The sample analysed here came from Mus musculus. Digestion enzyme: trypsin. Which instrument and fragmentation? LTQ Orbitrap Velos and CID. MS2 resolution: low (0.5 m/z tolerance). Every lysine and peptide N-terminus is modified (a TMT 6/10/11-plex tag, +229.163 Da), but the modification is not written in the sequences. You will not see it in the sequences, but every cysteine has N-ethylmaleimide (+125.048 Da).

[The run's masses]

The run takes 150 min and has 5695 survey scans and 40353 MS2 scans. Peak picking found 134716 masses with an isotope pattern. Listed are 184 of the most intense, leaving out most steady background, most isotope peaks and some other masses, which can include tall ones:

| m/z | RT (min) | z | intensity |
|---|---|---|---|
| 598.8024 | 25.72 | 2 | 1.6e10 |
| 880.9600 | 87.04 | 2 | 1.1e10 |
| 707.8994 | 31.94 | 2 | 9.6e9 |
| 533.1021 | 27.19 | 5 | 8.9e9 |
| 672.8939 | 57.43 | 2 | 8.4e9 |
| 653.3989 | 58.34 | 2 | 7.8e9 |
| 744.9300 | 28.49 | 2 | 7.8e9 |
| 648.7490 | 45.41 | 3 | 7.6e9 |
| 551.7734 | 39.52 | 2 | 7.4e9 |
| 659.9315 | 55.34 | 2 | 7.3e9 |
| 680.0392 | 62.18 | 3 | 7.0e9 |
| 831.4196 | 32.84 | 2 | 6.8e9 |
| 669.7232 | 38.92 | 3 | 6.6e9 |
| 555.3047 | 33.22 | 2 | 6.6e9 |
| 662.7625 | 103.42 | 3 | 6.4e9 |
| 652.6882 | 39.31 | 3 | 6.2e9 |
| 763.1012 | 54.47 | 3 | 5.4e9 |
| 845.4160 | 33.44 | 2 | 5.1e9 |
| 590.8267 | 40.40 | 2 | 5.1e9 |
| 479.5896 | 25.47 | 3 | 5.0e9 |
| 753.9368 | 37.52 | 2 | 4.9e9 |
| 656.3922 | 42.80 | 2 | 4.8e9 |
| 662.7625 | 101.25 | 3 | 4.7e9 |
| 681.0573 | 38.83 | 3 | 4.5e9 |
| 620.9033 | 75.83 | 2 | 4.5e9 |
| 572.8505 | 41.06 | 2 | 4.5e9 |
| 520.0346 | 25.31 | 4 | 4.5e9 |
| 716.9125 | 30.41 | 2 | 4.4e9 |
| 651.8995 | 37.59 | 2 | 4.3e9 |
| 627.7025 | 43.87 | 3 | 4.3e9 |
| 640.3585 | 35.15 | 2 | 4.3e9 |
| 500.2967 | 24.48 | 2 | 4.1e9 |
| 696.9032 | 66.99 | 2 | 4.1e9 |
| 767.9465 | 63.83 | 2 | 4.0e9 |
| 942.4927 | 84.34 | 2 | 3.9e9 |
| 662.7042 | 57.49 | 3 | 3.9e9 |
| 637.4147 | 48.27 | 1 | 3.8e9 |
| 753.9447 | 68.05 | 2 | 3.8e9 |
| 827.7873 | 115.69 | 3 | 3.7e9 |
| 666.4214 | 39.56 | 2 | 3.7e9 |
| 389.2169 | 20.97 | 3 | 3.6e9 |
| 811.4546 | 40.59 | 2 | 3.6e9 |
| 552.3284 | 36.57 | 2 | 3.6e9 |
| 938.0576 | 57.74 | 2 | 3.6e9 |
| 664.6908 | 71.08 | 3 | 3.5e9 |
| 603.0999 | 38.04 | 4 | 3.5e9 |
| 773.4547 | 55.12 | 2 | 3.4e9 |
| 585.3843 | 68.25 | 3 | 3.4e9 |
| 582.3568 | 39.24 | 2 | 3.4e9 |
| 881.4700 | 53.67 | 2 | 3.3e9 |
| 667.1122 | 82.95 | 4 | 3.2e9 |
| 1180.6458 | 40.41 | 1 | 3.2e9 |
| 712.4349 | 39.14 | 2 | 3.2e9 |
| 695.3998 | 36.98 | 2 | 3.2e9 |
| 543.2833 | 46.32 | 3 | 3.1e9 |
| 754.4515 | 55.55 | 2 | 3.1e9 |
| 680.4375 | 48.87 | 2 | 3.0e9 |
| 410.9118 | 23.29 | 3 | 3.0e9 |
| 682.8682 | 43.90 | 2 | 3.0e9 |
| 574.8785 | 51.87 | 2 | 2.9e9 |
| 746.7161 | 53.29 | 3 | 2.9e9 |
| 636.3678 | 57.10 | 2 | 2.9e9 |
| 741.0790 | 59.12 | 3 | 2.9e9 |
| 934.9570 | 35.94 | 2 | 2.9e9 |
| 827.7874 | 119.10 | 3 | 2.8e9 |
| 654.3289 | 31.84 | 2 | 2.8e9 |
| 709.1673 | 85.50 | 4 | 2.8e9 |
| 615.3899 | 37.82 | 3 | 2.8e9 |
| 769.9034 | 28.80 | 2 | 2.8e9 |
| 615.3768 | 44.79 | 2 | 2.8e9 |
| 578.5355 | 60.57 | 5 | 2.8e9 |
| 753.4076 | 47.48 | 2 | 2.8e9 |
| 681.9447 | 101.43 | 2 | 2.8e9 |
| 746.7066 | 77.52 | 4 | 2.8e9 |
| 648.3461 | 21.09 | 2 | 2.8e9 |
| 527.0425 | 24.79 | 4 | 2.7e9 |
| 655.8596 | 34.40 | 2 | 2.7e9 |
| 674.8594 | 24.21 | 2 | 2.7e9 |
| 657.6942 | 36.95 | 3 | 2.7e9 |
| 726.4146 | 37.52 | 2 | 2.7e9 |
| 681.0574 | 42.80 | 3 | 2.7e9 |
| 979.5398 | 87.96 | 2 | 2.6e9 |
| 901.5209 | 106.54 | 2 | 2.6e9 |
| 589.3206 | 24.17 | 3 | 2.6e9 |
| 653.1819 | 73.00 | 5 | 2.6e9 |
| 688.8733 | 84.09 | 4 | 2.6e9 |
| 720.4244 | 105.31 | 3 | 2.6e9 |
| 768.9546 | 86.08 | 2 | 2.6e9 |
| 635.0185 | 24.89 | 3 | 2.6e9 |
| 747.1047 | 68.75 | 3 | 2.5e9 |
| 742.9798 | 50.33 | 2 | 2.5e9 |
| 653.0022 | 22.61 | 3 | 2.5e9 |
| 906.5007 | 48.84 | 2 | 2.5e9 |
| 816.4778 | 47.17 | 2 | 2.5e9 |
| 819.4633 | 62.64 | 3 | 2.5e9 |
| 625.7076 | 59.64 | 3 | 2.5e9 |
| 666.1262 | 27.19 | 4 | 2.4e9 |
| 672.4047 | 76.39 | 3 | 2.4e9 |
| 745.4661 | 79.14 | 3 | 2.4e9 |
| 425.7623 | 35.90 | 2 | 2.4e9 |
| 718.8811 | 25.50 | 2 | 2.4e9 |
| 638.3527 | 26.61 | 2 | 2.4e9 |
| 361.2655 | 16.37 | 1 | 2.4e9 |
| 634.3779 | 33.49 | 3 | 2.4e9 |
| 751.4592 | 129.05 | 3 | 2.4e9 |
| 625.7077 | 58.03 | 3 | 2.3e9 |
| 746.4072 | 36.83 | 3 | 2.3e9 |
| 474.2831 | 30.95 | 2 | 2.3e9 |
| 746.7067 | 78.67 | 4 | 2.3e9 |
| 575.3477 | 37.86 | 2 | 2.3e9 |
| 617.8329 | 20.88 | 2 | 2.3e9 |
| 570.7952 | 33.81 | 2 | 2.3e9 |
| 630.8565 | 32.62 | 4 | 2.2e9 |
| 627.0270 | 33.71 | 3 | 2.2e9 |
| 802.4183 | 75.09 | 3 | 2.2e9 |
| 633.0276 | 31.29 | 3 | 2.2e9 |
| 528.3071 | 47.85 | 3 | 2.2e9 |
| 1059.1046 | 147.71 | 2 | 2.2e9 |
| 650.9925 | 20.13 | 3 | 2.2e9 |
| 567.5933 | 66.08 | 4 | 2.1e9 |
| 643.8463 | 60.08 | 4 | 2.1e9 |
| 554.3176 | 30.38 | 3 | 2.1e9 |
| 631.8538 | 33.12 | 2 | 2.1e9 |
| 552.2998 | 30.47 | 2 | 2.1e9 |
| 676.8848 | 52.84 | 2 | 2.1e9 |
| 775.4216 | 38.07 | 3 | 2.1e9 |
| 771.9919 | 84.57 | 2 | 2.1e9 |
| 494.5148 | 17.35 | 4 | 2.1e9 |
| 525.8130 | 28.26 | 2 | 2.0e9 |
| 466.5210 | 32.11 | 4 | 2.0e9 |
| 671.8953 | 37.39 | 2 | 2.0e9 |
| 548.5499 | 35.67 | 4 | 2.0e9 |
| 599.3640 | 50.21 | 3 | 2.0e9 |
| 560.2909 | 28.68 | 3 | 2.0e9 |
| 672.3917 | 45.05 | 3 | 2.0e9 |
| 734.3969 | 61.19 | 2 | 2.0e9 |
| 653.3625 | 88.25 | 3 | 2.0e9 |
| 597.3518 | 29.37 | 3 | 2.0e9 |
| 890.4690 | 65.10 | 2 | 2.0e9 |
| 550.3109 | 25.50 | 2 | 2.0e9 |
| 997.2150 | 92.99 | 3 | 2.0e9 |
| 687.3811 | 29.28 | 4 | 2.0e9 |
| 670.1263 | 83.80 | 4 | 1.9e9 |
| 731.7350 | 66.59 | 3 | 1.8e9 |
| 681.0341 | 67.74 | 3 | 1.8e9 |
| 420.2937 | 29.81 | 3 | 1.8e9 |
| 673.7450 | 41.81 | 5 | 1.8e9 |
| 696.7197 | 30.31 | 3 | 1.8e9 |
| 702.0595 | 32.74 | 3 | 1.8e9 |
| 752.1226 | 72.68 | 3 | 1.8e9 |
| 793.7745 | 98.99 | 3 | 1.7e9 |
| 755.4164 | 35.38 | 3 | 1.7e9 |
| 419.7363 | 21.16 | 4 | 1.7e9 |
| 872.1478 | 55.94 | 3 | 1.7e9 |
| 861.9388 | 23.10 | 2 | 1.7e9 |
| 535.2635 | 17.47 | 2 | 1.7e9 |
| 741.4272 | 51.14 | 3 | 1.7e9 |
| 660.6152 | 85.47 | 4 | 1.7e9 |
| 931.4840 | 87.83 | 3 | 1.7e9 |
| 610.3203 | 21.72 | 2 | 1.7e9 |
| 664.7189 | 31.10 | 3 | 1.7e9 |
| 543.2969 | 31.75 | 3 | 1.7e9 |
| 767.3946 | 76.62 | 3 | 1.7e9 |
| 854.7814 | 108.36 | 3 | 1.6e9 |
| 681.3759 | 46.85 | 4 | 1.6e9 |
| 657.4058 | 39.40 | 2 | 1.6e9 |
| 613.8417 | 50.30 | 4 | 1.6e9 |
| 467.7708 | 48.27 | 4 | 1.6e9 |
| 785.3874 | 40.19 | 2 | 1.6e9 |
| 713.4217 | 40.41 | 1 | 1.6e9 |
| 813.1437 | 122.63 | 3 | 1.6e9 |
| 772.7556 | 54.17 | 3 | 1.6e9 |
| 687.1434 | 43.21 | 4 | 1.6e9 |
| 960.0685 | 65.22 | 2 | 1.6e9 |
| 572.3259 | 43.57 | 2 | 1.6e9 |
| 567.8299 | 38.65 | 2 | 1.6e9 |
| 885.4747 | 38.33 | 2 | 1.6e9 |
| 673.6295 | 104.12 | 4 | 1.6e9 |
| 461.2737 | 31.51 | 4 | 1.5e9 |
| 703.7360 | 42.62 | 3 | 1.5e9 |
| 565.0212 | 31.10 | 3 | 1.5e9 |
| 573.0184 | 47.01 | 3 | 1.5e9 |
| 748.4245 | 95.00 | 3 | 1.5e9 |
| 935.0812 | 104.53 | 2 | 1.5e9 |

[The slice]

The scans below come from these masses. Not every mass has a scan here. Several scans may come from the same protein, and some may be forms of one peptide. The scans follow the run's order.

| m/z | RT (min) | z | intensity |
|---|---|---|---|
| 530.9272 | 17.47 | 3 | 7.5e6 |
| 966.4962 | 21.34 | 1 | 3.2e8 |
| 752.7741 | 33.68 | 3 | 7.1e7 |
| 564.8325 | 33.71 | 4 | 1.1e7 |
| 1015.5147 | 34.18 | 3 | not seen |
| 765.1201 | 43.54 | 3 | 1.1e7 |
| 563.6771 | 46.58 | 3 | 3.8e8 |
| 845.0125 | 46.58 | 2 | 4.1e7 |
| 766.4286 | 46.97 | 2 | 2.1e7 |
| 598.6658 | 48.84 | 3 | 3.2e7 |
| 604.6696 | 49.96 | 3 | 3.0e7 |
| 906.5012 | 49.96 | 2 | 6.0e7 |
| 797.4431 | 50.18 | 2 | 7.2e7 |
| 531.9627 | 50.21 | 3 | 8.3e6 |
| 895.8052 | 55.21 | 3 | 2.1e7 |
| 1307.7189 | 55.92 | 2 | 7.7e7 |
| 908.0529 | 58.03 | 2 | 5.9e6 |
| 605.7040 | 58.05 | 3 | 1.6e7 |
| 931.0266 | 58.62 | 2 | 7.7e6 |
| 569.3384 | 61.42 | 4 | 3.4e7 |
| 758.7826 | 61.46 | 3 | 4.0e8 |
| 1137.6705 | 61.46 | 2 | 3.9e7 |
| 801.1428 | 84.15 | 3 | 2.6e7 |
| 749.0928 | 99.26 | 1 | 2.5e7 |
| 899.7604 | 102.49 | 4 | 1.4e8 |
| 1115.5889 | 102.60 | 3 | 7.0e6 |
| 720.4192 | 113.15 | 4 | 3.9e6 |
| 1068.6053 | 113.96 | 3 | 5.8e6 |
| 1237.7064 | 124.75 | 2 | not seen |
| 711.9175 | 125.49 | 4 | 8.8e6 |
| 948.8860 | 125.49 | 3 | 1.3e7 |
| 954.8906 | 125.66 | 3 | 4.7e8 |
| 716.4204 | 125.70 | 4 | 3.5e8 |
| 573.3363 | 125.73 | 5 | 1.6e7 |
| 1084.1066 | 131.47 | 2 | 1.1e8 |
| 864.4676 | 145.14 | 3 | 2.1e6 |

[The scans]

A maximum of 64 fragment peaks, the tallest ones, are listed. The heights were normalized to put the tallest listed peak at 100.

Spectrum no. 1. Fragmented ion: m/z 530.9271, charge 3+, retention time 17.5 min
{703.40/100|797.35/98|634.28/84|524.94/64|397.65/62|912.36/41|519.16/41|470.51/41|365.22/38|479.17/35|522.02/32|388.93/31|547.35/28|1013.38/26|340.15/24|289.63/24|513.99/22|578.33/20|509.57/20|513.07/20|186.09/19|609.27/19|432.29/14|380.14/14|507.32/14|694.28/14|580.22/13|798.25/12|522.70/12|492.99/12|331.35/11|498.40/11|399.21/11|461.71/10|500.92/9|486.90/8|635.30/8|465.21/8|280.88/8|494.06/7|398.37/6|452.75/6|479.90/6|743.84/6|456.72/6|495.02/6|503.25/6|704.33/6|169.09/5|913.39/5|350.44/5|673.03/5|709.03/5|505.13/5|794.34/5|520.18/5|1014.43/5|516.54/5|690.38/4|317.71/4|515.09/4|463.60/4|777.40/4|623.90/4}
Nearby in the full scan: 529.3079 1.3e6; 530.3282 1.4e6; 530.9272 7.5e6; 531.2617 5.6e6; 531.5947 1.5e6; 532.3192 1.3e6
Ions assigned: 289.63 = b3^2 | 317.71 = y6^2 | 340.15 = b4^2 | 397.65 = b5^2 | 399.21 = y7^2 | 432.29 = y4 | 456.72 = y8^2 | 479.17 = b6^2 | 498.40 = y9-H2O^2 | 507.32 = y9^2 | 513.99 = b7-H2O^2 | 522.70 = b7^2 | 524.94 = p-H2O^3 | 547.35 = y5 | 578.33 = b3 | 623.90 = b9^2 | 634.28 = y6 | 635.30 = y6+i | 709.03 = b11^2 | 777.40 = b5-NH3 | 794.34 = b5 | 797.35 = y7 | 798.25 = y7+i | 912.36 = y8 | 913.39 = y8+i | 1013.38 = y9 | 1014.43 = y9+i
First choice: NAYTDYSDSVAR
Posterior probability: 0.99

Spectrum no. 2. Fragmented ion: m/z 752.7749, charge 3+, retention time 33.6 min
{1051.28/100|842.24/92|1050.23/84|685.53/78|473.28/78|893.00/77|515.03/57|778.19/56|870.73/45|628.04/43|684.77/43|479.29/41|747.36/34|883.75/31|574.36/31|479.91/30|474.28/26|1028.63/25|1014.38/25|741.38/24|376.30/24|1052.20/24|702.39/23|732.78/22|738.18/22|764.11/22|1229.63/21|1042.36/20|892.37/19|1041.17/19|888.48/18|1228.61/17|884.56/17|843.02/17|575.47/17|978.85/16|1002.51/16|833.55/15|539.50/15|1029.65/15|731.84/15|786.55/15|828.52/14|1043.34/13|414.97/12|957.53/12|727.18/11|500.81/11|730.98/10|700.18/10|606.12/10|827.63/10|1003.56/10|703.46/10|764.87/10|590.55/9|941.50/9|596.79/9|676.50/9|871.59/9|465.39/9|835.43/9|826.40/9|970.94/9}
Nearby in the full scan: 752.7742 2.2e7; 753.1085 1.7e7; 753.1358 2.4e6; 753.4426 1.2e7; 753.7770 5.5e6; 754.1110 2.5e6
Ions assigned: 376.30 = y1 | 414.97 = b4^2 | 473.28 = y2 | 474.28 = y2+i | 479.29 = b5^2 | 515.03 = b6^2 | 574.36 = y3 | 628.04 = b8^2 | 684.77 = b9^2 | 702.39 = y4 | 703.46 = y4+i | 778.19 = b10^2 | 828.52 = b4 | 842.24 = b11^2 | 888.48 = y5 | 892.37 = b12^2 | 957.53 = b5 | 978.85 = y13^2 | 1002.51 = y6 | 1003.56 = y6+i | 1028.63 = b6 | 1029.65 = b6+i | 1228.61 = y8
First choice: AGLKEAPENWQTPK
Posterior probability: 0.99

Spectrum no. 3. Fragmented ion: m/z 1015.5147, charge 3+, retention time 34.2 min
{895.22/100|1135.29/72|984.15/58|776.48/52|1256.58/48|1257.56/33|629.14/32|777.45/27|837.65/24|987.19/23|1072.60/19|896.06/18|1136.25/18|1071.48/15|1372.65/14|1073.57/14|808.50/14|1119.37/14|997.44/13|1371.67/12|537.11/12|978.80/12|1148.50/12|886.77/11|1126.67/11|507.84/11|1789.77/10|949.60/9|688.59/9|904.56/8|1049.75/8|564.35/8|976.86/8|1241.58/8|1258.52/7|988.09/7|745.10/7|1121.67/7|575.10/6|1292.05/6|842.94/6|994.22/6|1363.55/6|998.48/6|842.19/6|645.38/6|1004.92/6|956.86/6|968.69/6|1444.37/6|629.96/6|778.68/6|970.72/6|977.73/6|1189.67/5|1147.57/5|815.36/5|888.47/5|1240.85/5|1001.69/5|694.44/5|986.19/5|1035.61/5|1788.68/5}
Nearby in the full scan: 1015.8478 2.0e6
Ions assigned: 537.11 = y8^2 | 564.35 = y3 | 629.14 = y10^2 | 688.59 = b10^2 | 694.44 = b5 | 745.10 = b11^2 | 776.48 = y5 | 777.45 = y5+i | 808.50 = b6 | 837.65 = b13^2 | 888.47 = b7-NH3 | 895.22 = b14^2 | 904.56 = y6 | 949.60 = y15^2 | 987.19 = b16^2 | 1035.61 = b17^2 | 1071.48 = b18^2 | 1072.60 = y8 | 1073.57 = y8+i | 1119.37 = y18^2 | 1135.29 = b19^2 | 1147.57 = b9 | 1241.58 = b21^2 | 1256.58 = y10 | 1257.56 = y10+i | 1371.67 = y11
First choice: GAAHQNPEICLGQDPSPAQPDTSK
Posterior probability: 0.99

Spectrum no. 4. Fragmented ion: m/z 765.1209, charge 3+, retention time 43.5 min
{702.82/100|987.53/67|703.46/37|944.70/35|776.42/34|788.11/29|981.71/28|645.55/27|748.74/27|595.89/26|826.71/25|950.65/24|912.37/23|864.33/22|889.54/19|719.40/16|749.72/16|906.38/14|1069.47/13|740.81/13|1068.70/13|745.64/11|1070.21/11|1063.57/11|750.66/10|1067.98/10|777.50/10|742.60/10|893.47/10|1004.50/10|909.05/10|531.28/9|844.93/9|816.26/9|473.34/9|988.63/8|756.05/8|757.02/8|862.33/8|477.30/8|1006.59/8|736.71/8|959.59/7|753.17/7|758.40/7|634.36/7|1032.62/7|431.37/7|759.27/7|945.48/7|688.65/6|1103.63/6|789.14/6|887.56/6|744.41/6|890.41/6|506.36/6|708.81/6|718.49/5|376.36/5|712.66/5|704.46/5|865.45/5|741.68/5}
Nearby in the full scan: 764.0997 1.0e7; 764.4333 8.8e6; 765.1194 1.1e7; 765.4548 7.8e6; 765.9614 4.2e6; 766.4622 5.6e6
Ions assigned: 376.36 = y1 | 477.30 = y2 | 531.28 = b5^2 | 595.89 = b6^2 | 645.55 = b7^2 | 688.65 = b2 | 702.82 = b8^2 | 719.40 = y5 | 758.40 = y6-H2O | 776.42 = y6 | 777.50 = y6+i | 788.11 = b10^2 | 844.93 = b12^2 | 889.54 = y7 | 890.41 = y7+i | 909.05 = b13^2 | 950.65 = b14-H2O^2 | 959.59 = b14^2 | 987.53 = y8-NH3 | 988.63 = y8-NH3+i | 1004.50 = y8 | 1103.63 = y9
First choice: TKPYIQ[Deamidated]VDIGGGQTK
Posterior probability: 0.98

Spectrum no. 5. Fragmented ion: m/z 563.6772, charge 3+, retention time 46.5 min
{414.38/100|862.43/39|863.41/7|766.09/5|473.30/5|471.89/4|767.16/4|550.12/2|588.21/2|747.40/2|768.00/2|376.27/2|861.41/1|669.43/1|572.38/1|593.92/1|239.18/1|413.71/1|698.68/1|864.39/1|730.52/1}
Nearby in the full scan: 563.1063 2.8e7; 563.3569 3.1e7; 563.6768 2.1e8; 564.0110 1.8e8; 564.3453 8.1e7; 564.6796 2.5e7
Ions assigned: 376.27 = y1 | 414.38 = y5^2 | 471.89 = y6^2 | 473.30 = y2 | 747.40 = b5 | 862.43 = b6 | 863.41 = b6+i
First choice: GIAFEDVRVPK
Posterior probability: 0.99

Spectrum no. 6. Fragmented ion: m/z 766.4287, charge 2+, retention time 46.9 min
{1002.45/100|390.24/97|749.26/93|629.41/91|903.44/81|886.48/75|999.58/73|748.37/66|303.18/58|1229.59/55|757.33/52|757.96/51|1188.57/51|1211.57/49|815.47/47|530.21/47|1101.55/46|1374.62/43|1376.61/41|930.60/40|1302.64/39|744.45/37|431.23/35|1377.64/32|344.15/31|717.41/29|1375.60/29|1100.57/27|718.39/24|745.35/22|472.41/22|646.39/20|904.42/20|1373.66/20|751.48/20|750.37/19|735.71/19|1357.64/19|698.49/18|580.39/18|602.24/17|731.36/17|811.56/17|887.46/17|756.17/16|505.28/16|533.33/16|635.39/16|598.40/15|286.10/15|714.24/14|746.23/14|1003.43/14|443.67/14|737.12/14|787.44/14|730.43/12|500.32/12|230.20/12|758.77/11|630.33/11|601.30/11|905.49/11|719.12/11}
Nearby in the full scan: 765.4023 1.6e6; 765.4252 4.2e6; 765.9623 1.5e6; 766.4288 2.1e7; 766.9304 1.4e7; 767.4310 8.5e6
Ions assigned: 286.10 = y2-NH3 | 303.18 = y2 | 344.15 = b1 | 431.23 = b2 | 530.21 = b3 | 533.33 = y4 | 601.30 = a4 | 629.41 = b4 | 630.33 = b4+i | 646.39 = y5 | 717.41 = y6 | 757.33 = p-H2O^2 | 787.44 = a5 | 815.47 = b5 | 886.48 = b6 | 887.46 = b6+i | 903.44 = y7 | 904.42 = y7+i | 999.58 = b7 | 1002.45 = y8 | 1003.43 = y8+i | 1100.57 = b8 | 1101.55 = y9 | 1188.57 = y10 | 1229.59 = b9 | 1357.64 = b10
First choice: NSVVWALTEQR
Posterior probability: 0.99

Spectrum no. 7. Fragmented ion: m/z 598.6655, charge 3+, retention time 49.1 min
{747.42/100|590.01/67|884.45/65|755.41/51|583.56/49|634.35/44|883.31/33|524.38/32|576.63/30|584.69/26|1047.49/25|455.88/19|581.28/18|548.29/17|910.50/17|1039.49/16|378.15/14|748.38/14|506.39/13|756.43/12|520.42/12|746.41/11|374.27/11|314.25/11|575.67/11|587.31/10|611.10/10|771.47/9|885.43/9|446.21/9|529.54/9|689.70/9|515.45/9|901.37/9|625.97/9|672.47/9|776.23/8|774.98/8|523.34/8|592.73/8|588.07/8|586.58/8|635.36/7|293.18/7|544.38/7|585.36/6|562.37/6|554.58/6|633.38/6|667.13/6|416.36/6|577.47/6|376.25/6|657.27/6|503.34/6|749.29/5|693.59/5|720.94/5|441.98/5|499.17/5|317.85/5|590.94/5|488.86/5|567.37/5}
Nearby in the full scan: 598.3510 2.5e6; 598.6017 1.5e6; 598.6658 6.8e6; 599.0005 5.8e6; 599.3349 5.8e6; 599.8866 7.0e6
Ions assigned: 378.15 = y7^2 | 416.36 = y3 | 455.88 = b5^2 | 506.39 = b2 | 520.42 = b6^2 | 524.38 = y9^2 | 544.38 = y4 | 581.28 = y10^2 or b8-H2O^2 | 590.01 = b8^2 | 625.97 = b9^2 | 634.35 = b3 | 635.36 = b3+i | 689.70 = b10^2 | 746.41 = b11^2 | 747.42 = b4 | 748.38 = b4+i | 755.41 = y7 | 756.43 = y7+i | 884.45 = y8 | 885.43 = y8+i | 910.50 = b5 | 1039.49 = b6 | 1047.49 = y9
First choice: IYQIYEGT[Dehydrated]AQIQR
Posterior probability: 0.85

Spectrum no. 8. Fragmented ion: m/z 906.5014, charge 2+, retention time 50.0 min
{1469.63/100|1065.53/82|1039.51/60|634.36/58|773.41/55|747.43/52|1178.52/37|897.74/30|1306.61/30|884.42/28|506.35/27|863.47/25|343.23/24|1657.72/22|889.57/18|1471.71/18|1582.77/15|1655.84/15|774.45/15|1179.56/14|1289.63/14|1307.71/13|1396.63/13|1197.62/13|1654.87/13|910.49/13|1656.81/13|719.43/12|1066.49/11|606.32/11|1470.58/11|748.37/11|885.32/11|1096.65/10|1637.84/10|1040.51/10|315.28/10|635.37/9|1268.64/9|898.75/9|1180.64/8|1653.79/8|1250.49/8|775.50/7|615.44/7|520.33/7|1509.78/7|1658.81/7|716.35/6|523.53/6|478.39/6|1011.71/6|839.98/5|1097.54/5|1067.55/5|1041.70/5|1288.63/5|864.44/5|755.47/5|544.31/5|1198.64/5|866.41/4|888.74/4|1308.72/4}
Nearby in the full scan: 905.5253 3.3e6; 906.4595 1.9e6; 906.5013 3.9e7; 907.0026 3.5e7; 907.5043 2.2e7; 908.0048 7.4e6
Compared with scan 7, the neutral mass is about 18.01 Da heavier. Shared peaks include that scan's b2, b3, b4, b5, b6 and y4. Moved by the same mass: that scan's y7 to 773.41, y9 to 1065.53.
Ions assigned: 315.28 = a1 | 343.23 = b1 | 478.39 = a2 | 506.35 = b2 | 544.31 = y4 | 606.32 = a3 | 615.44 = y5 | 634.36 = b3 | 635.37 = b3+i | 716.35 = y6 | 719.43 = a4 | 747.43 = b4 | 748.37 = b4+i | 755.47 = y7-H2O | 773.41 = y7 | 774.45 = y7+i | 884.42 = y8-H2O | 885.32 = y8-H2O+i | 897.74 = p-H2O^2 | 910.49 = b5 | 1039.51 = b6 | 1040.51 = b6+i | 1065.53 = y9 | 1066.49 = y9+i | 1096.65 = b7 | 1097.54 = b7+i | 1178.52 = y10 | 1197.62 = b8 | 1198.64 = b8+i | 1250.49 = b9-H2O | 1268.64 = b9 | 1288.63 = y11-H2O | 1289.63 = y11-NH3 | 1306.61 = y11 | 1307.71 = y11+i | 1396.63 = b10 | 1469.63 = y12 | 1470.58 = y12+i | 1509.78 = b11 | 1637.84 = b12
First choice: IYQIYEGTAQIQR
Posterior probability: 0.99

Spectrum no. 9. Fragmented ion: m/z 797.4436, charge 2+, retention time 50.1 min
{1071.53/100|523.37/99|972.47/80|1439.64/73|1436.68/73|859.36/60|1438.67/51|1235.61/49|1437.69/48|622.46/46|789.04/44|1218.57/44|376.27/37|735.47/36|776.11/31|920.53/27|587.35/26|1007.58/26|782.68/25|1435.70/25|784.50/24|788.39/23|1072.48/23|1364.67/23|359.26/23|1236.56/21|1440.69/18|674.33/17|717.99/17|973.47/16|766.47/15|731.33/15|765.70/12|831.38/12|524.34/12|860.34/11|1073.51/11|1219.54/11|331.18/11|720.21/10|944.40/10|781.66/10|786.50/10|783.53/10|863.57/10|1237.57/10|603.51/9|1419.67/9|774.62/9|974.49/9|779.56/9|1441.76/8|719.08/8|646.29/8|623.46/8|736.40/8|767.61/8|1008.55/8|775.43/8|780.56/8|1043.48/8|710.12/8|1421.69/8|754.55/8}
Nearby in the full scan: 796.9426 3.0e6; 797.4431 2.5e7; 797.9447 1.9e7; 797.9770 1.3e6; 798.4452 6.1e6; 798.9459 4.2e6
Ions assigned: 331.18 = a1 | 359.26 = b1 or y1-NH3 | 376.27 = y1 | 523.37 = y2 | 524.34 = y2+i | 587.35 = b2 | 622.46 = y3 | 623.46 = y3+i | 646.29 = a3 | 674.33 = b3 | 731.33 = b4 | 735.47 = y4 | 736.40 = y4+i | 788.39 = p-H2O^2 | 831.38 = a5 | 859.36 = b5 | 860.34 = b5+i | 863.57 = y5 | 920.53 = y6 | 972.47 = b6 | 973.47 = b6+i | 1007.58 = y7 | 1008.55 = y7+i | 1043.48 = a7 | 1071.53 = b7 | 1072.48 = b7+i | 1218.57 = b8 | 1219.54 = b8+i | 1235.61 = y8 | 1236.56 = y8+i
First choice: ECSGQLVFK
Posterior probability: 0.99

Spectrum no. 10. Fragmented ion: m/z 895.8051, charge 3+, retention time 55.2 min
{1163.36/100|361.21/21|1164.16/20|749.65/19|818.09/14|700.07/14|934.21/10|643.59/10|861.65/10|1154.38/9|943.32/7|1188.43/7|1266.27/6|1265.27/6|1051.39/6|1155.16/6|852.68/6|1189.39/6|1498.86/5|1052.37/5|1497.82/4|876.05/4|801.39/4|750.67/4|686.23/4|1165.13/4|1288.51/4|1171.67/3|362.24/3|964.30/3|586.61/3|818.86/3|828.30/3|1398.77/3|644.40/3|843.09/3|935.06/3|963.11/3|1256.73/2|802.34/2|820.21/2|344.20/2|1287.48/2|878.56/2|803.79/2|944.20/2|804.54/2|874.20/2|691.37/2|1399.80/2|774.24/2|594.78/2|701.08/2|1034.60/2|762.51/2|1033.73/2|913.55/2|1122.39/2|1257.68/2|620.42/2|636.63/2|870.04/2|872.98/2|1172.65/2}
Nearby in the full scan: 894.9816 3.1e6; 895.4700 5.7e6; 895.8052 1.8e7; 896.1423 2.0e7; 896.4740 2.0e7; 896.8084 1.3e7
Ions assigned: 344.20 = b1 | 361.21 = y2 | 362.24 = y2+i | 643.59 = b7^2 | 686.23 = y4-H2O | 700.07 = b8^2 | 749.65 = b9^2 | 801.39 = y5 | 802.34 = y5+i | 818.09 = b10^2 | 861.65 = b11^2 | 913.55 = b4 | 934.21 = b12-H2O^2 | 964.30 = y6 | 1051.39 = y7 | 1052.37 = y7+i | 1154.38 = b15-H2O^2 or b15-NH3^2 | 1163.36 = b15^2 | 1188.43 = y8 | 1189.39 = y8+i | 1287.48 = y9 | 1398.77 = b8 | 1399.80 = b8+i | 1497.82 = b9
First choice: NVLKEENIVHSYPCDWR
Posterior probability: 0.99

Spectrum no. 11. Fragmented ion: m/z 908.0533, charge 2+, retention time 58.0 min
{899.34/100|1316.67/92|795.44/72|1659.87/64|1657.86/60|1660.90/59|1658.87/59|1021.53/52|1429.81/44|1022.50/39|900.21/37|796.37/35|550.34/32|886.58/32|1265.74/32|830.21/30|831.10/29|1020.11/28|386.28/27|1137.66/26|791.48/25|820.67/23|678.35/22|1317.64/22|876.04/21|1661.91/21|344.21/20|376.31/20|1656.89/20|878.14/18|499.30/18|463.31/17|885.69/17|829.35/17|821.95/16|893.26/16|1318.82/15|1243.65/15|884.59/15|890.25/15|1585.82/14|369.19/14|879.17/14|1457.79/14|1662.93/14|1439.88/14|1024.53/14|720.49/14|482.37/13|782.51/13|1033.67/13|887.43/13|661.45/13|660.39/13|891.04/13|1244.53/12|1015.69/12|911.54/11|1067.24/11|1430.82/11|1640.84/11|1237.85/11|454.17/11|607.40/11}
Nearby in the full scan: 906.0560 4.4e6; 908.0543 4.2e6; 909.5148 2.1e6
Ions assigned: 376.31 = y1 | 386.28 = b1 | 463.31 = y2 | 482.37 = b2-NH3 | 499.30 = b2 | 550.34 = y3 | 660.39 = y4-H2O | 661.45 = y4-NH3 | 678.35 = y4 | 720.49 = b10^2 | 782.51 = b4 | 791.48 = y5 | 899.34 = p-H2O^2 | 911.54 = b5 | 1024.53 = b6 | 1033.67 = y7 | 1137.66 = b7 | 1265.74 = b8 | 1316.67 = y9 | 1317.64 = y9+i | 1429.81 = y10 | 1430.82 = y10+i | 1439.88 = b10
First choice: RIPWELLQSSK
Posterior probability: 0.99

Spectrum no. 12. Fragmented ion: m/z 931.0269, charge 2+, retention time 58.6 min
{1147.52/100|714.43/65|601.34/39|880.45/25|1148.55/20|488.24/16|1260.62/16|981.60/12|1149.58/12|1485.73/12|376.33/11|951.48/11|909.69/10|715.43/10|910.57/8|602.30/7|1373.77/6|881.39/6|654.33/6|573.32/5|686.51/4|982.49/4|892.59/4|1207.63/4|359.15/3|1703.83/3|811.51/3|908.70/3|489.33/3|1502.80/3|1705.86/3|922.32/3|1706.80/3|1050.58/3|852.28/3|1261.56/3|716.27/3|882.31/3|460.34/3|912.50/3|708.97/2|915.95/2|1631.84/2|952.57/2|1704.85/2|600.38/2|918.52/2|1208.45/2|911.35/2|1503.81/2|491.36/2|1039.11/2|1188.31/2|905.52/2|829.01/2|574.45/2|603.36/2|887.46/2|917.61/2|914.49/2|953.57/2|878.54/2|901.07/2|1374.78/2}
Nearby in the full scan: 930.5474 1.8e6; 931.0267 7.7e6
Ions assigned: 359.15 = b1 | 376.33 = y1 | 460.34 = a2 | 488.24 = b2 | 489.33 = b2+i | 491.36 = y2 | 573.32 = a3 | 601.34 = b3 | 602.30 = b3+i | 654.33 = y3 | 686.51 = a4 | 714.43 = b4 | 715.43 = b4+i | 811.51 = b5 | 880.45 = y5 | 881.39 = y5+i | 892.59 = b6-H2O | 910.57 = b6 | 951.48 = y6 | 952.57 = y6+i | 981.60 = b7 | 982.49 = b7+i | 1147.52 = y8 | 1148.55 = y8+i | 1207.63 = b9 | 1208.45 = b9+i | 1260.62 = y9 | 1261.56 = y9+i | 1373.77 = y10 | 1374.78 = y10+i | 1485.73 = b11 | 1502.80 = y11 | 1503.81 = y11+i
First choice: EEIIPVAPEYDK
Posterior probability: 0.99

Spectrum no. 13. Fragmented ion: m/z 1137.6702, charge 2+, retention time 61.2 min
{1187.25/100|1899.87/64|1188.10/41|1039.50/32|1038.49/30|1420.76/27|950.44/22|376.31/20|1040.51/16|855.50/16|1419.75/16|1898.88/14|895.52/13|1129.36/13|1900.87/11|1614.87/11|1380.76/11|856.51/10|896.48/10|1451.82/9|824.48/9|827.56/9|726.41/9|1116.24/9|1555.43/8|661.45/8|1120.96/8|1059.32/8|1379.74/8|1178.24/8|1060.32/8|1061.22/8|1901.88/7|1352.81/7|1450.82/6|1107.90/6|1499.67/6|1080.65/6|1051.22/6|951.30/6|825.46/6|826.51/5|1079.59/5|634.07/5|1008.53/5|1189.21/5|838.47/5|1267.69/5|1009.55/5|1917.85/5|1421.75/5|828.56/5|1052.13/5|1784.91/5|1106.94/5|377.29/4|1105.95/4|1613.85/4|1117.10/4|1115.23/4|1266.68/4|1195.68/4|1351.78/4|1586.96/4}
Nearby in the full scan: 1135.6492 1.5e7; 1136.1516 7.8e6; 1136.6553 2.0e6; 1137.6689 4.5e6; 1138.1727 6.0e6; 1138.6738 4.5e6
Ions assigned: 376.31 = y1 | 377.29 = y1+i | 661.45 = y4 | 726.41 = b4 | 824.48 = y5 | 825.46 = y5+i | 827.56 = a5 | 838.47 = b5-NH3 | 855.50 = b5 | 856.51 = b5+i | 895.52 = y6 | 1008.53 = y7 | 1079.59 = y8 | 1195.68 = b9 | 1266.68 = b10 | 1351.78 = a11 | 1379.74 = b11 | 1419.75 = y12 | 1450.82 = b12 | 1613.85 = b13
First choice: RIINEPTAAAIAYGLDK
Posterior probability: 0.99

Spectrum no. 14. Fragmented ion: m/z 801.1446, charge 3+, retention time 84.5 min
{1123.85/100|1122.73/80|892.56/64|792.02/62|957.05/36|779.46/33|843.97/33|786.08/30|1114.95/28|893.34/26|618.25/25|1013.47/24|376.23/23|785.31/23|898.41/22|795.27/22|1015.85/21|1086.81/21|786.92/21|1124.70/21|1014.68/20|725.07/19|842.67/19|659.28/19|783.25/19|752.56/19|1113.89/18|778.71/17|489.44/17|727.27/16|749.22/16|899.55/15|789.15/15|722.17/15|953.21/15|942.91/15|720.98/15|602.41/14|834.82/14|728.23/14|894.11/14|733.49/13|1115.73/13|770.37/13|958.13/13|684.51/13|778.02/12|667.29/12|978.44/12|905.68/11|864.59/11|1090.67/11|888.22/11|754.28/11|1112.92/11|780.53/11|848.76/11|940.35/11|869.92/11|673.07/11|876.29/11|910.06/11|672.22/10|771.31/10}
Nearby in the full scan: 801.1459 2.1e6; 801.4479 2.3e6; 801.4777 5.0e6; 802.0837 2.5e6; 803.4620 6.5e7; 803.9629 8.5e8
Ions assigned: 376.23 = y1 | 489.44 = y2 | 618.25 = y3 | 659.28 = y7^2 | 672.22 = b4 | 733.49 = y4 | 752.56 = y8^2 | 785.31 = b5 | 795.27 = p-H2O^3 | 834.82 = b10^2 | 892.56 = b11^2 | 898.41 = b6 | 899.55 = b6+i | 957.05 = b12^2 | 1013.47 = b13^2 | 1090.67 = y5
First choice: AQNELIWNIKDELK
Posterior probability: 0.99

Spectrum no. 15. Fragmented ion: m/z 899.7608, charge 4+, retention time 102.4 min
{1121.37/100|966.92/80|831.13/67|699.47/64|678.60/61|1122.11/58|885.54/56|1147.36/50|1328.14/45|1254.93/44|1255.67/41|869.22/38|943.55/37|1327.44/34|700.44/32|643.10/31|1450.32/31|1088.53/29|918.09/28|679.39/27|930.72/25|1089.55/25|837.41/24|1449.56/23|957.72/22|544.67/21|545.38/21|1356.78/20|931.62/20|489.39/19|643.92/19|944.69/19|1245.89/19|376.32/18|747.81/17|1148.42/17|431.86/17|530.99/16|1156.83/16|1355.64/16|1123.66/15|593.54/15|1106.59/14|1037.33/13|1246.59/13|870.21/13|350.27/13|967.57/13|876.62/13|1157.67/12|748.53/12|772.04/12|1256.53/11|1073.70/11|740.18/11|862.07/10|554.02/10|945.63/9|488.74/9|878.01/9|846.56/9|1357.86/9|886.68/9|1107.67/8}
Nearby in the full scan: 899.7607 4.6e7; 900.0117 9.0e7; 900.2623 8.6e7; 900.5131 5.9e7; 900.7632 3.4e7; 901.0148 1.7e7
Ions assigned: 350.27 = y4^2 | 376.32 = y1 | 431.86 = b5^2 | 489.39 = y2 | 554.02 = y7^2 | 593.54 = b8^2 | 643.10 = b9^2 | 678.60 = b10^2 | 699.47 = y4 | 700.44 = y4+i | 747.81 = y15^3 | 846.56 = y5 | 869.22 = y11^2 | 885.54 = b19^3 | 930.72 = b14^2 | 943.55 = y6 | 944.69 = y6+i | 1088.53 = b7 | 1106.59 = y7 | 1107.67 = y7+i | 1121.37 = y15^2 | 1156.83 = y16^2 | 1245.89 = b18^2 or y18-H2O^2 | 1254.93 = y18^2 | 1327.44 = b19^2 | 1355.64 = b10 | 1449.56 = b21^2
First choice: FAREEIIPVAPEYDKSGEYPFPLIK
Posterior probability: 0.99

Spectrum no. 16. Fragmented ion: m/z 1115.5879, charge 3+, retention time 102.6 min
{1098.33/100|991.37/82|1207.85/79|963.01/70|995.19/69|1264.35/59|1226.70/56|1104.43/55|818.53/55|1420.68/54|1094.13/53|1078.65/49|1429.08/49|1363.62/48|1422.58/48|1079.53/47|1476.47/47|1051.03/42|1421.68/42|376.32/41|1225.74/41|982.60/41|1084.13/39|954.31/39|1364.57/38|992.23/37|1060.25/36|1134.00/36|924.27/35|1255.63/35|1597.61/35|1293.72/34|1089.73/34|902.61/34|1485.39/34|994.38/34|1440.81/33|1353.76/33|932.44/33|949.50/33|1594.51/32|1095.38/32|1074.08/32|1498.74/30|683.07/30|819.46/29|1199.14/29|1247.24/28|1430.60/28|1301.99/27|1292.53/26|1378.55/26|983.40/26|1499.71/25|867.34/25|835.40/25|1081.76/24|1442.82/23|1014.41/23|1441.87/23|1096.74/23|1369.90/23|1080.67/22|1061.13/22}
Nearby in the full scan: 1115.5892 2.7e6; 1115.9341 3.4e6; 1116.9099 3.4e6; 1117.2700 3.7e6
Ions assigned: 376.32 = y1 | 818.53 = y4 | 819.46 = y4+i | 867.34 = b16^2 | 963.01 = y14^2 | 991.37 = y15^2 | 1078.65 = y6 | 1084.13 = y17^2 | 1134.00 = b21^2 | 1207.85 = b22^2 | 1225.74 = y7 | 1264.35 = b23^2 | 1353.76 = y8 | 1363.62 = y23^2 or b12 | 1378.55 = b24^2 | 1429.08 = b25^2 | 1440.81 = y9 | 1441.87 = y9+i | 1485.39 = b26^2
First choice: HVGPGVLSMANAGPNTN[Deamidated]GSQFFICTIK
Posterior probability: 0.40
Other contenders: HVGPGVLSMANAGPN[Deamidated]TNGSQFFICTIK (prob. 0.20); HVGPGVLSMAN[Deamidated]AGPNTNGSQFFICTIK (prob. 0.15)

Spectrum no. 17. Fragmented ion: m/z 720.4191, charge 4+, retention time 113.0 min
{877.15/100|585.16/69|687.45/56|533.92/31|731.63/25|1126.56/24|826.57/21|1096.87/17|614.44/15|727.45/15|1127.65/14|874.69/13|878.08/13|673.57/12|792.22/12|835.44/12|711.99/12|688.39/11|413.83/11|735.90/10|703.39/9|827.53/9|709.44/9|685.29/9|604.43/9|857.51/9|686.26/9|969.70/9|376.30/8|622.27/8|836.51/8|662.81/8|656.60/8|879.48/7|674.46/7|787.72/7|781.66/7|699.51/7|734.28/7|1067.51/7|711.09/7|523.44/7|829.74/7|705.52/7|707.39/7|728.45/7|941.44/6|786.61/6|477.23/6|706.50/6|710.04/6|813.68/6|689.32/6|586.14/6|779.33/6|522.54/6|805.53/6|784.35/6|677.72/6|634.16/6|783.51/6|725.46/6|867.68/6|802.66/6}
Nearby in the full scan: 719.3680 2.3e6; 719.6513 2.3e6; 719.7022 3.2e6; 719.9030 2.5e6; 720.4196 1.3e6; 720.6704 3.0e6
Ions assigned: 376.30 = y1 | 477.23 = y2 | 585.16 = y10^3 | 604.43 = y6^2 | 614.44 = b4 | 685.29 = y13^3 | 687.45 = y4 | 688.39 = y4+i | 699.51 = a5 | 705.52 = b11^2 | 709.44 = b5-H2O | 727.45 = b5 | 728.45 = b5+i | 826.57 = b6 | 827.53 = b6+i | 877.15 = y10^2 | 969.70 = y12^2 | 1096.87 = b15^2 | 1126.56 = b9 | 1127.65 = b9+i
First choice: SILALVDGQPWDM[Oxidation]YKPLTK
Posterior probability: 0.99

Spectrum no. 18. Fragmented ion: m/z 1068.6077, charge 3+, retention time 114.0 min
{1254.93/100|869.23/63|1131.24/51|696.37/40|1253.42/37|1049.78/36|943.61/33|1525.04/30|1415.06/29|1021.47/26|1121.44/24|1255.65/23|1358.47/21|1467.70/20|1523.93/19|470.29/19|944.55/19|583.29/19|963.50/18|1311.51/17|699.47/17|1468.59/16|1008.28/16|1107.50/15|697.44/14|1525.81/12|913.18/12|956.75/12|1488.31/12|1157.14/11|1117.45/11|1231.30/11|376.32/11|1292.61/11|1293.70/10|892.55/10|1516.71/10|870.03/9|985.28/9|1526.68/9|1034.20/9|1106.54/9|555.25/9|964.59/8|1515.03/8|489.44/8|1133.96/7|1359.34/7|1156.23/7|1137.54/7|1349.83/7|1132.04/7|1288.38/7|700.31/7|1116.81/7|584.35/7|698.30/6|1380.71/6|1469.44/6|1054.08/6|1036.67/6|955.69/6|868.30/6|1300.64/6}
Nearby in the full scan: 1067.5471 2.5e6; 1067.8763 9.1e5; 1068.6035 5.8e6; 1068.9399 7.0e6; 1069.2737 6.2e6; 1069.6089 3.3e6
Ions assigned: 376.32 = y1 | 470.29 = b2 | 489.44 = y2 | 555.25 = a3 | 583.29 = b3 | 696.37 = b4 | 697.44 = b4+i | 699.47 = y4 | 700.31 = y4+i | 869.23 = y11^2 | 892.55 = b6 | 913.18 = b12^2 | 943.61 = y6 | 944.55 = y6+i | 956.75 = b13^2 | 963.50 = b7 | 964.59 = b7+i | 985.28 = b14^2 | 1008.28 = y13^2 | 1049.78 = b15^2 | 1106.54 = y7 | 1121.44 = y15^2 | 1131.24 = b16^2 | 1253.42 = b18^2 | 1254.93 = y18^2 | 1292.61 = y9 or b19-H2O^2 | 1311.51 = y19^2 | 1358.47 = b20^2 | 1467.70 = b11 | 1468.59 = b11+i
First choice: EE[Dehydrated]IIPVAPEYDKSGEYPFPLIK
Posterior probability: 0.45
Other contenders: E[Dehydrated]EIIPVAPEYDKSGEYPFPLIK (prob. 0.45)

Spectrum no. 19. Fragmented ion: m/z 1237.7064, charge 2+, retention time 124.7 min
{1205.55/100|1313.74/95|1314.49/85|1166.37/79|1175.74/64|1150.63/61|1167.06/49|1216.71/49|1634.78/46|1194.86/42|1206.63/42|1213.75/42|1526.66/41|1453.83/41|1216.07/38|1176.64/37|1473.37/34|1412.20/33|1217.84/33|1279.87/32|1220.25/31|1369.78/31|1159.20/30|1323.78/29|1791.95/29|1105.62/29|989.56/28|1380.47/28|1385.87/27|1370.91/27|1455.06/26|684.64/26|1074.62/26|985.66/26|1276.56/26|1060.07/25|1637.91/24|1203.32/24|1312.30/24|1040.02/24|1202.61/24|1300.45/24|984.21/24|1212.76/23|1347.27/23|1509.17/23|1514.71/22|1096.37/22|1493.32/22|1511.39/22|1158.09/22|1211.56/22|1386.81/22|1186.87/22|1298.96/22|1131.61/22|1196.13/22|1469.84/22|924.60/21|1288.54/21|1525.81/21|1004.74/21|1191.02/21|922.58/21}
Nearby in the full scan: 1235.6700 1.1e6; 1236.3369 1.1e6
Ions assigned: 684.64 = b4 | 989.56 = b7-NH3 | 1105.62 = b8 | 1369.78 = y10 | 1370.91 = y10+i | 1525.81 = y12
First choice: LLVEHQGVSFLLAEMAMK
Posterior probability: 0.60

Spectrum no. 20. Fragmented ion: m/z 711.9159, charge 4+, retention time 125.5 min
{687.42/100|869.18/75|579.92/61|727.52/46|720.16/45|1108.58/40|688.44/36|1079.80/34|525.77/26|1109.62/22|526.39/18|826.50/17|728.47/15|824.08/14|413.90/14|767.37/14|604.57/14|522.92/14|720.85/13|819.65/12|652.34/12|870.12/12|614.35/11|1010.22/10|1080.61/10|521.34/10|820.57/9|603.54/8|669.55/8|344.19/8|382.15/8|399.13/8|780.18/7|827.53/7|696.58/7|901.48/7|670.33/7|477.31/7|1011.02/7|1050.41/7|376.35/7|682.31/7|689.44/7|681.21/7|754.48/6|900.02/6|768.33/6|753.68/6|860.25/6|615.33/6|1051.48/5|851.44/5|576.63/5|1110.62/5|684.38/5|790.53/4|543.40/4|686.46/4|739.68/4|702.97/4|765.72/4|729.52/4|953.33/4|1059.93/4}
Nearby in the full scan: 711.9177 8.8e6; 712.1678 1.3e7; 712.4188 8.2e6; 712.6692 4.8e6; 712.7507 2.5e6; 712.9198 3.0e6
Against scan 17, this peptide measures about 34.01 Da lighter. Shared peaks include scan 17's b4, b6, y1, y2, y4 and y6^2. Shifted by that mass, divided by the ion's charge: scan 17's b15^2 to 1079.80.
Ions assigned: 344.19 = y4^2 | 376.35 = y1 | 413.90 = b6^2 | 477.31 = y2 | 522.92 = y5^2 | 543.40 = b3 | 579.92 = y10^3 | 603.54 = b10^2 | 604.57 = y6^2 | 614.35 = b4 | 615.33 = b4+i | 687.42 = y4 | 688.44 = y4+i | 727.52 = b5 or y8^2 | 819.65 = b13^2 | 826.50 = b6 | 827.53 = b6+i | 869.18 = y10^2 | 1010.22 = y13^2 | 1079.80 = b15^2 | 1108.58 = b9 | 1109.62 = b9+i
First choice: SILALVD[Dehydrated]GQPWDMYKPLTK
Posterior probability: 0.85

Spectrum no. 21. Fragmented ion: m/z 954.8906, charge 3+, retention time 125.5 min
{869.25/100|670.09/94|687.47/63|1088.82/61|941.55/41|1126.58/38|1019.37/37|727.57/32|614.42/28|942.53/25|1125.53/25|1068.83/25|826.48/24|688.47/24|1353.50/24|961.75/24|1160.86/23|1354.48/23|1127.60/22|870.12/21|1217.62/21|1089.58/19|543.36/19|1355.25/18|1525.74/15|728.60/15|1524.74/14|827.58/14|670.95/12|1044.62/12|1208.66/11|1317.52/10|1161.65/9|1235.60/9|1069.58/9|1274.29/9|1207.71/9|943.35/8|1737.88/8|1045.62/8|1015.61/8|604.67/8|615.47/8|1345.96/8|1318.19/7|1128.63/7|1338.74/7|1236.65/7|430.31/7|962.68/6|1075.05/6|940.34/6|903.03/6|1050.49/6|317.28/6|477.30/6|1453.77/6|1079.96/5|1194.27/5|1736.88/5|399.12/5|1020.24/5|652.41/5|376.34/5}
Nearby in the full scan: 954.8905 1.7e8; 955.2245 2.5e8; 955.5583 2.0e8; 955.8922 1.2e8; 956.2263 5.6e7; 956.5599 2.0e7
Compared with scan 17, the neutral mass is about 16.00 Da lighter. Shared peaks include scan 17's b4, b6, b9, y1, y2, y4 and y6^2. Moved by the same mass, divided by the ion's charge: that scan's b15^2 to 1088.82, y10^2 to 869.25, y12^2 to 961.75.
Ions assigned: 317.28 = b1 | 376.34 = y1 | 430.31 = b2 | 477.30 = y2 | 543.36 = b3 | 604.67 = y6^2 | 614.42 = b4 | 615.47 = b4+i | 670.09 = y7^2 | 687.47 = y4 | 688.47 = y4+i | 727.57 = b5 or y8^2 | 826.48 = b6 | 827.58 = b6+i | 869.25 = y10^2 | 941.55 = b7 | 942.53 = b7+i | 961.75 = y12^2 | 1019.37 = y13^2 | 1044.62 = y5 | 1045.62 = y5+i | 1068.83 = y14^2 | 1088.82 = b15^2 | 1125.53 = y15^2 | 1126.58 = b9 | 1127.60 = b9+i | 1160.86 = y16^2 | 1207.71 = y6 | 1208.66 = y17-NH3^2 or y17-H2O^2 | 1217.62 = y17^2 | 1338.74 = y7 | 1453.77 = y8 | 1524.74 = b12 | 1525.74 = b12+i | 1736.88 = y10
First choice: SILALVDGQPWDMYKPLTK
Posterior probability: 0.99

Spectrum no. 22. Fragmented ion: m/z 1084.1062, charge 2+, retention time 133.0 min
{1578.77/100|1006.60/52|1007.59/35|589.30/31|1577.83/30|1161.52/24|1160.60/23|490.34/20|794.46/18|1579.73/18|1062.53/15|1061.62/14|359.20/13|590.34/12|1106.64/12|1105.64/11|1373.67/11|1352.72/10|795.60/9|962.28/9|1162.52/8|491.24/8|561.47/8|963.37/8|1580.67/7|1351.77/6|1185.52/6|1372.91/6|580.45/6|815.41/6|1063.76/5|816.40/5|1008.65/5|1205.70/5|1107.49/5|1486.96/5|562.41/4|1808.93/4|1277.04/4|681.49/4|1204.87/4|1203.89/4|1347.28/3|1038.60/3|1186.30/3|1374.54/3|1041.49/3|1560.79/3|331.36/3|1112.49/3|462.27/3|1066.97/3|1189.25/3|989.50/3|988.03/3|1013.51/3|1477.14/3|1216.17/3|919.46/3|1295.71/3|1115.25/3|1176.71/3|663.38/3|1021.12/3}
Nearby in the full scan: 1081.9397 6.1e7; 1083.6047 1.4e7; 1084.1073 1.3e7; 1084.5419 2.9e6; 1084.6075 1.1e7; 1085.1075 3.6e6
Ions assigned: none
First choice: unknown

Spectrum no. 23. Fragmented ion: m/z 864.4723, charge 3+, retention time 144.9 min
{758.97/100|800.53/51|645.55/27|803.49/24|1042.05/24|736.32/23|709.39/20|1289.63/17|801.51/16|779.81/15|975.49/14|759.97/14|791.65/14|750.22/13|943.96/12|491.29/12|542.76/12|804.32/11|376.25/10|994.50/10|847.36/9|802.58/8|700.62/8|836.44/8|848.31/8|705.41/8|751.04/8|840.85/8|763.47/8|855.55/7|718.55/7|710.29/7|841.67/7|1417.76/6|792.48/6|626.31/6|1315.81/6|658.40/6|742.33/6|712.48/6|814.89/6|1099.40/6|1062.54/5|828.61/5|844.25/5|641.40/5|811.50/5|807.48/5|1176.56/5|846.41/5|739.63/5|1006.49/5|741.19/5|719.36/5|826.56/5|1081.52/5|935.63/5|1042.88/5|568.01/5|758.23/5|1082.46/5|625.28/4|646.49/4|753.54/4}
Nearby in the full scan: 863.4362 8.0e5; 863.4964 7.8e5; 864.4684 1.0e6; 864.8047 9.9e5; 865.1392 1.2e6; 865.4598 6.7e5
Ions assigned: 376.25 = y1 | 491.29 = y2 | 568.01 = b10^2 | 626.31 = b4 | 641.40 = b11^2 | 943.96 = b15^2 | 994.50 = b16^2 | 1006.49 = b8 | 1042.05 = b17-H2O^2
First choice: APEVPVIAGAFCYDVTLDK
Posterior probability: 0.90

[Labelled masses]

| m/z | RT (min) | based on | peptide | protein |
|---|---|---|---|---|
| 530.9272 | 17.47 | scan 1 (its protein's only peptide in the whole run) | NAYTDYSDSVAR | Tapt1 (rests on one peptide) |
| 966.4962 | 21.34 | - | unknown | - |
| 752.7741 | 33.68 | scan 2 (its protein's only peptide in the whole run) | AGLKEAPENWQTPK | Aurkaip1 (rests on one peptide) |
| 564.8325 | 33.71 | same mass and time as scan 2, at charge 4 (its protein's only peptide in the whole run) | AGLKEAPENWQTPK | Aurkaip1 (rests on one peptide) |
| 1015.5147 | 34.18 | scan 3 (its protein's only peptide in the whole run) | GAAHQNPEICLGQDPSPAQPDTSK | Twnk (rests on one peptide) |
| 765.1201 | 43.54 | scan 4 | TKPYIQ[Deamidated]VDIGGGQTK | Hspa5 |
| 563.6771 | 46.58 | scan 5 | GIAFEDVRVPK | Acadm |
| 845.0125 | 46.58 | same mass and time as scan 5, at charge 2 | GIAFEDVRVPK | Acadm |
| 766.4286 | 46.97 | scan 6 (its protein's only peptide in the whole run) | NSVVWALTEQR | Tecpr2 (rests on one peptide) |
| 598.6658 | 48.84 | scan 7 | IYQIYEGT[Dehydrated]AQIQR | Acadm |
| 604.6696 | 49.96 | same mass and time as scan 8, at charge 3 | IYQIYEGTAQIQR | Acadm |
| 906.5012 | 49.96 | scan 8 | IYQIYEGTAQIQR | Acadm |
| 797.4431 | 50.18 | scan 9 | ECSGQLVFK | Parp1 |
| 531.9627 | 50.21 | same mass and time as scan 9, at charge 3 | ECSGQLVFK | Parp1 |
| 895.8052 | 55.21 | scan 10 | NVLKEENIVHSYPCDWR | Iars2 |
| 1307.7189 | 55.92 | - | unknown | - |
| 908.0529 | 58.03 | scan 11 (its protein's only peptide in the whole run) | RIPWELLQSSK | Elp4 (rests on one peptide) |
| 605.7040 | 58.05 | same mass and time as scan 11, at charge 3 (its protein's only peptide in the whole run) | RIPWELLQSSK | Elp4 (rests on one peptide) |
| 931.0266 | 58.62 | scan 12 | EEIIPVAPEYDK | Acadm |
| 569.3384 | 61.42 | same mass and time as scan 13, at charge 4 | RIINEPTAAAIAYGLDK | Hspa5 (or a close relative) |
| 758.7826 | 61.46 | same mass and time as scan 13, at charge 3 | RIINEPTAAAIAYGLDK | Hspa5 (or a close relative) |
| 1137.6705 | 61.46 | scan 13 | RIINEPTAAAIAYGLDK | Hspa5 (or a close relative) |
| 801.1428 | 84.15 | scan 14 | AQNELIWNIKDELK | Parp1 |
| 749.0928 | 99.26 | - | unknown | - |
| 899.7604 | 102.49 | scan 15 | FAREEIIPVAPEYDKSGEYPFPLIK | Acadm |
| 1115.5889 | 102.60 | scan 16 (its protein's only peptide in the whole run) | HVGPGVLSMANAGPNTN[Deamidated]GSQFFICTIK (only a guess) | Ppif, if the peptide is right (rests on one peptide) |
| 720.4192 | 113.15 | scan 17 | SILALVDGQPWDM[Oxidation]YKPLTK | Mrpl39 |
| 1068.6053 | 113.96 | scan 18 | EE[Dehydrated]IIPVAPEYDKSGEYPFPLIK (site uncertain) | Acadm |
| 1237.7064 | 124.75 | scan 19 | LLVEHQGVSFLLAEMAMK (uncertain) | Acadm, if the peptide is right |
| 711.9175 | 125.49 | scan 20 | SILALVD[Dehydrated]GQPWDMYKPLTK | Mrpl39 |
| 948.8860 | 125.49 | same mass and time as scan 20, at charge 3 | SILALVD[Dehydrated]GQPWDMYKPLTK | Mrpl39 |
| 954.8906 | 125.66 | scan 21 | SILALVDGQPWDMYKPLTK | Mrpl39 |
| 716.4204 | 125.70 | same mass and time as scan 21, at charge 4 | SILALVDGQPWDMYKPLTK | Mrpl39 |
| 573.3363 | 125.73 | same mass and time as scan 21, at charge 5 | SILALVDGQPWDMYKPLTK | Mrpl39 |
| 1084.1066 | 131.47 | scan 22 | unknown | - |
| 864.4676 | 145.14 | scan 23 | APEVPVIAGAFCYDVTLDK | Mrpl39 |

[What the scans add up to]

- Scans 4 and 13: 2 peptides of Endoplasmic reticulum chaperone BiP (Hspa5, P20029). These scans cover residues 125-139 and 198-214 of its 655 residues. 1 of the peptides could also come from a close relative.
- Scans 5, 7, 8, 12, 15 and 18: 5 peptides of Medium-chain specific acyl-CoA dehydrogenase, mitochondrial (Acadm, P45952). These scans cover residues 55-79, 249-259 and 396-408 of its 421 residues. Scan 19 may belong here too.
- Scans 9 and 14: 2 peptides of Poly [ADP-ribose] polymerase 1 (Parp1, P11103). These scans cover residues 240-253 and 297-305 of its 1013 residues.
- Scans 17, 20, 21 and 23: 2 peptides of Large ribosomal subunit protein mL39 (Mrpl39, Q9JKF7). These scans cover residues 100-118 and 166-184 of its 336 residues.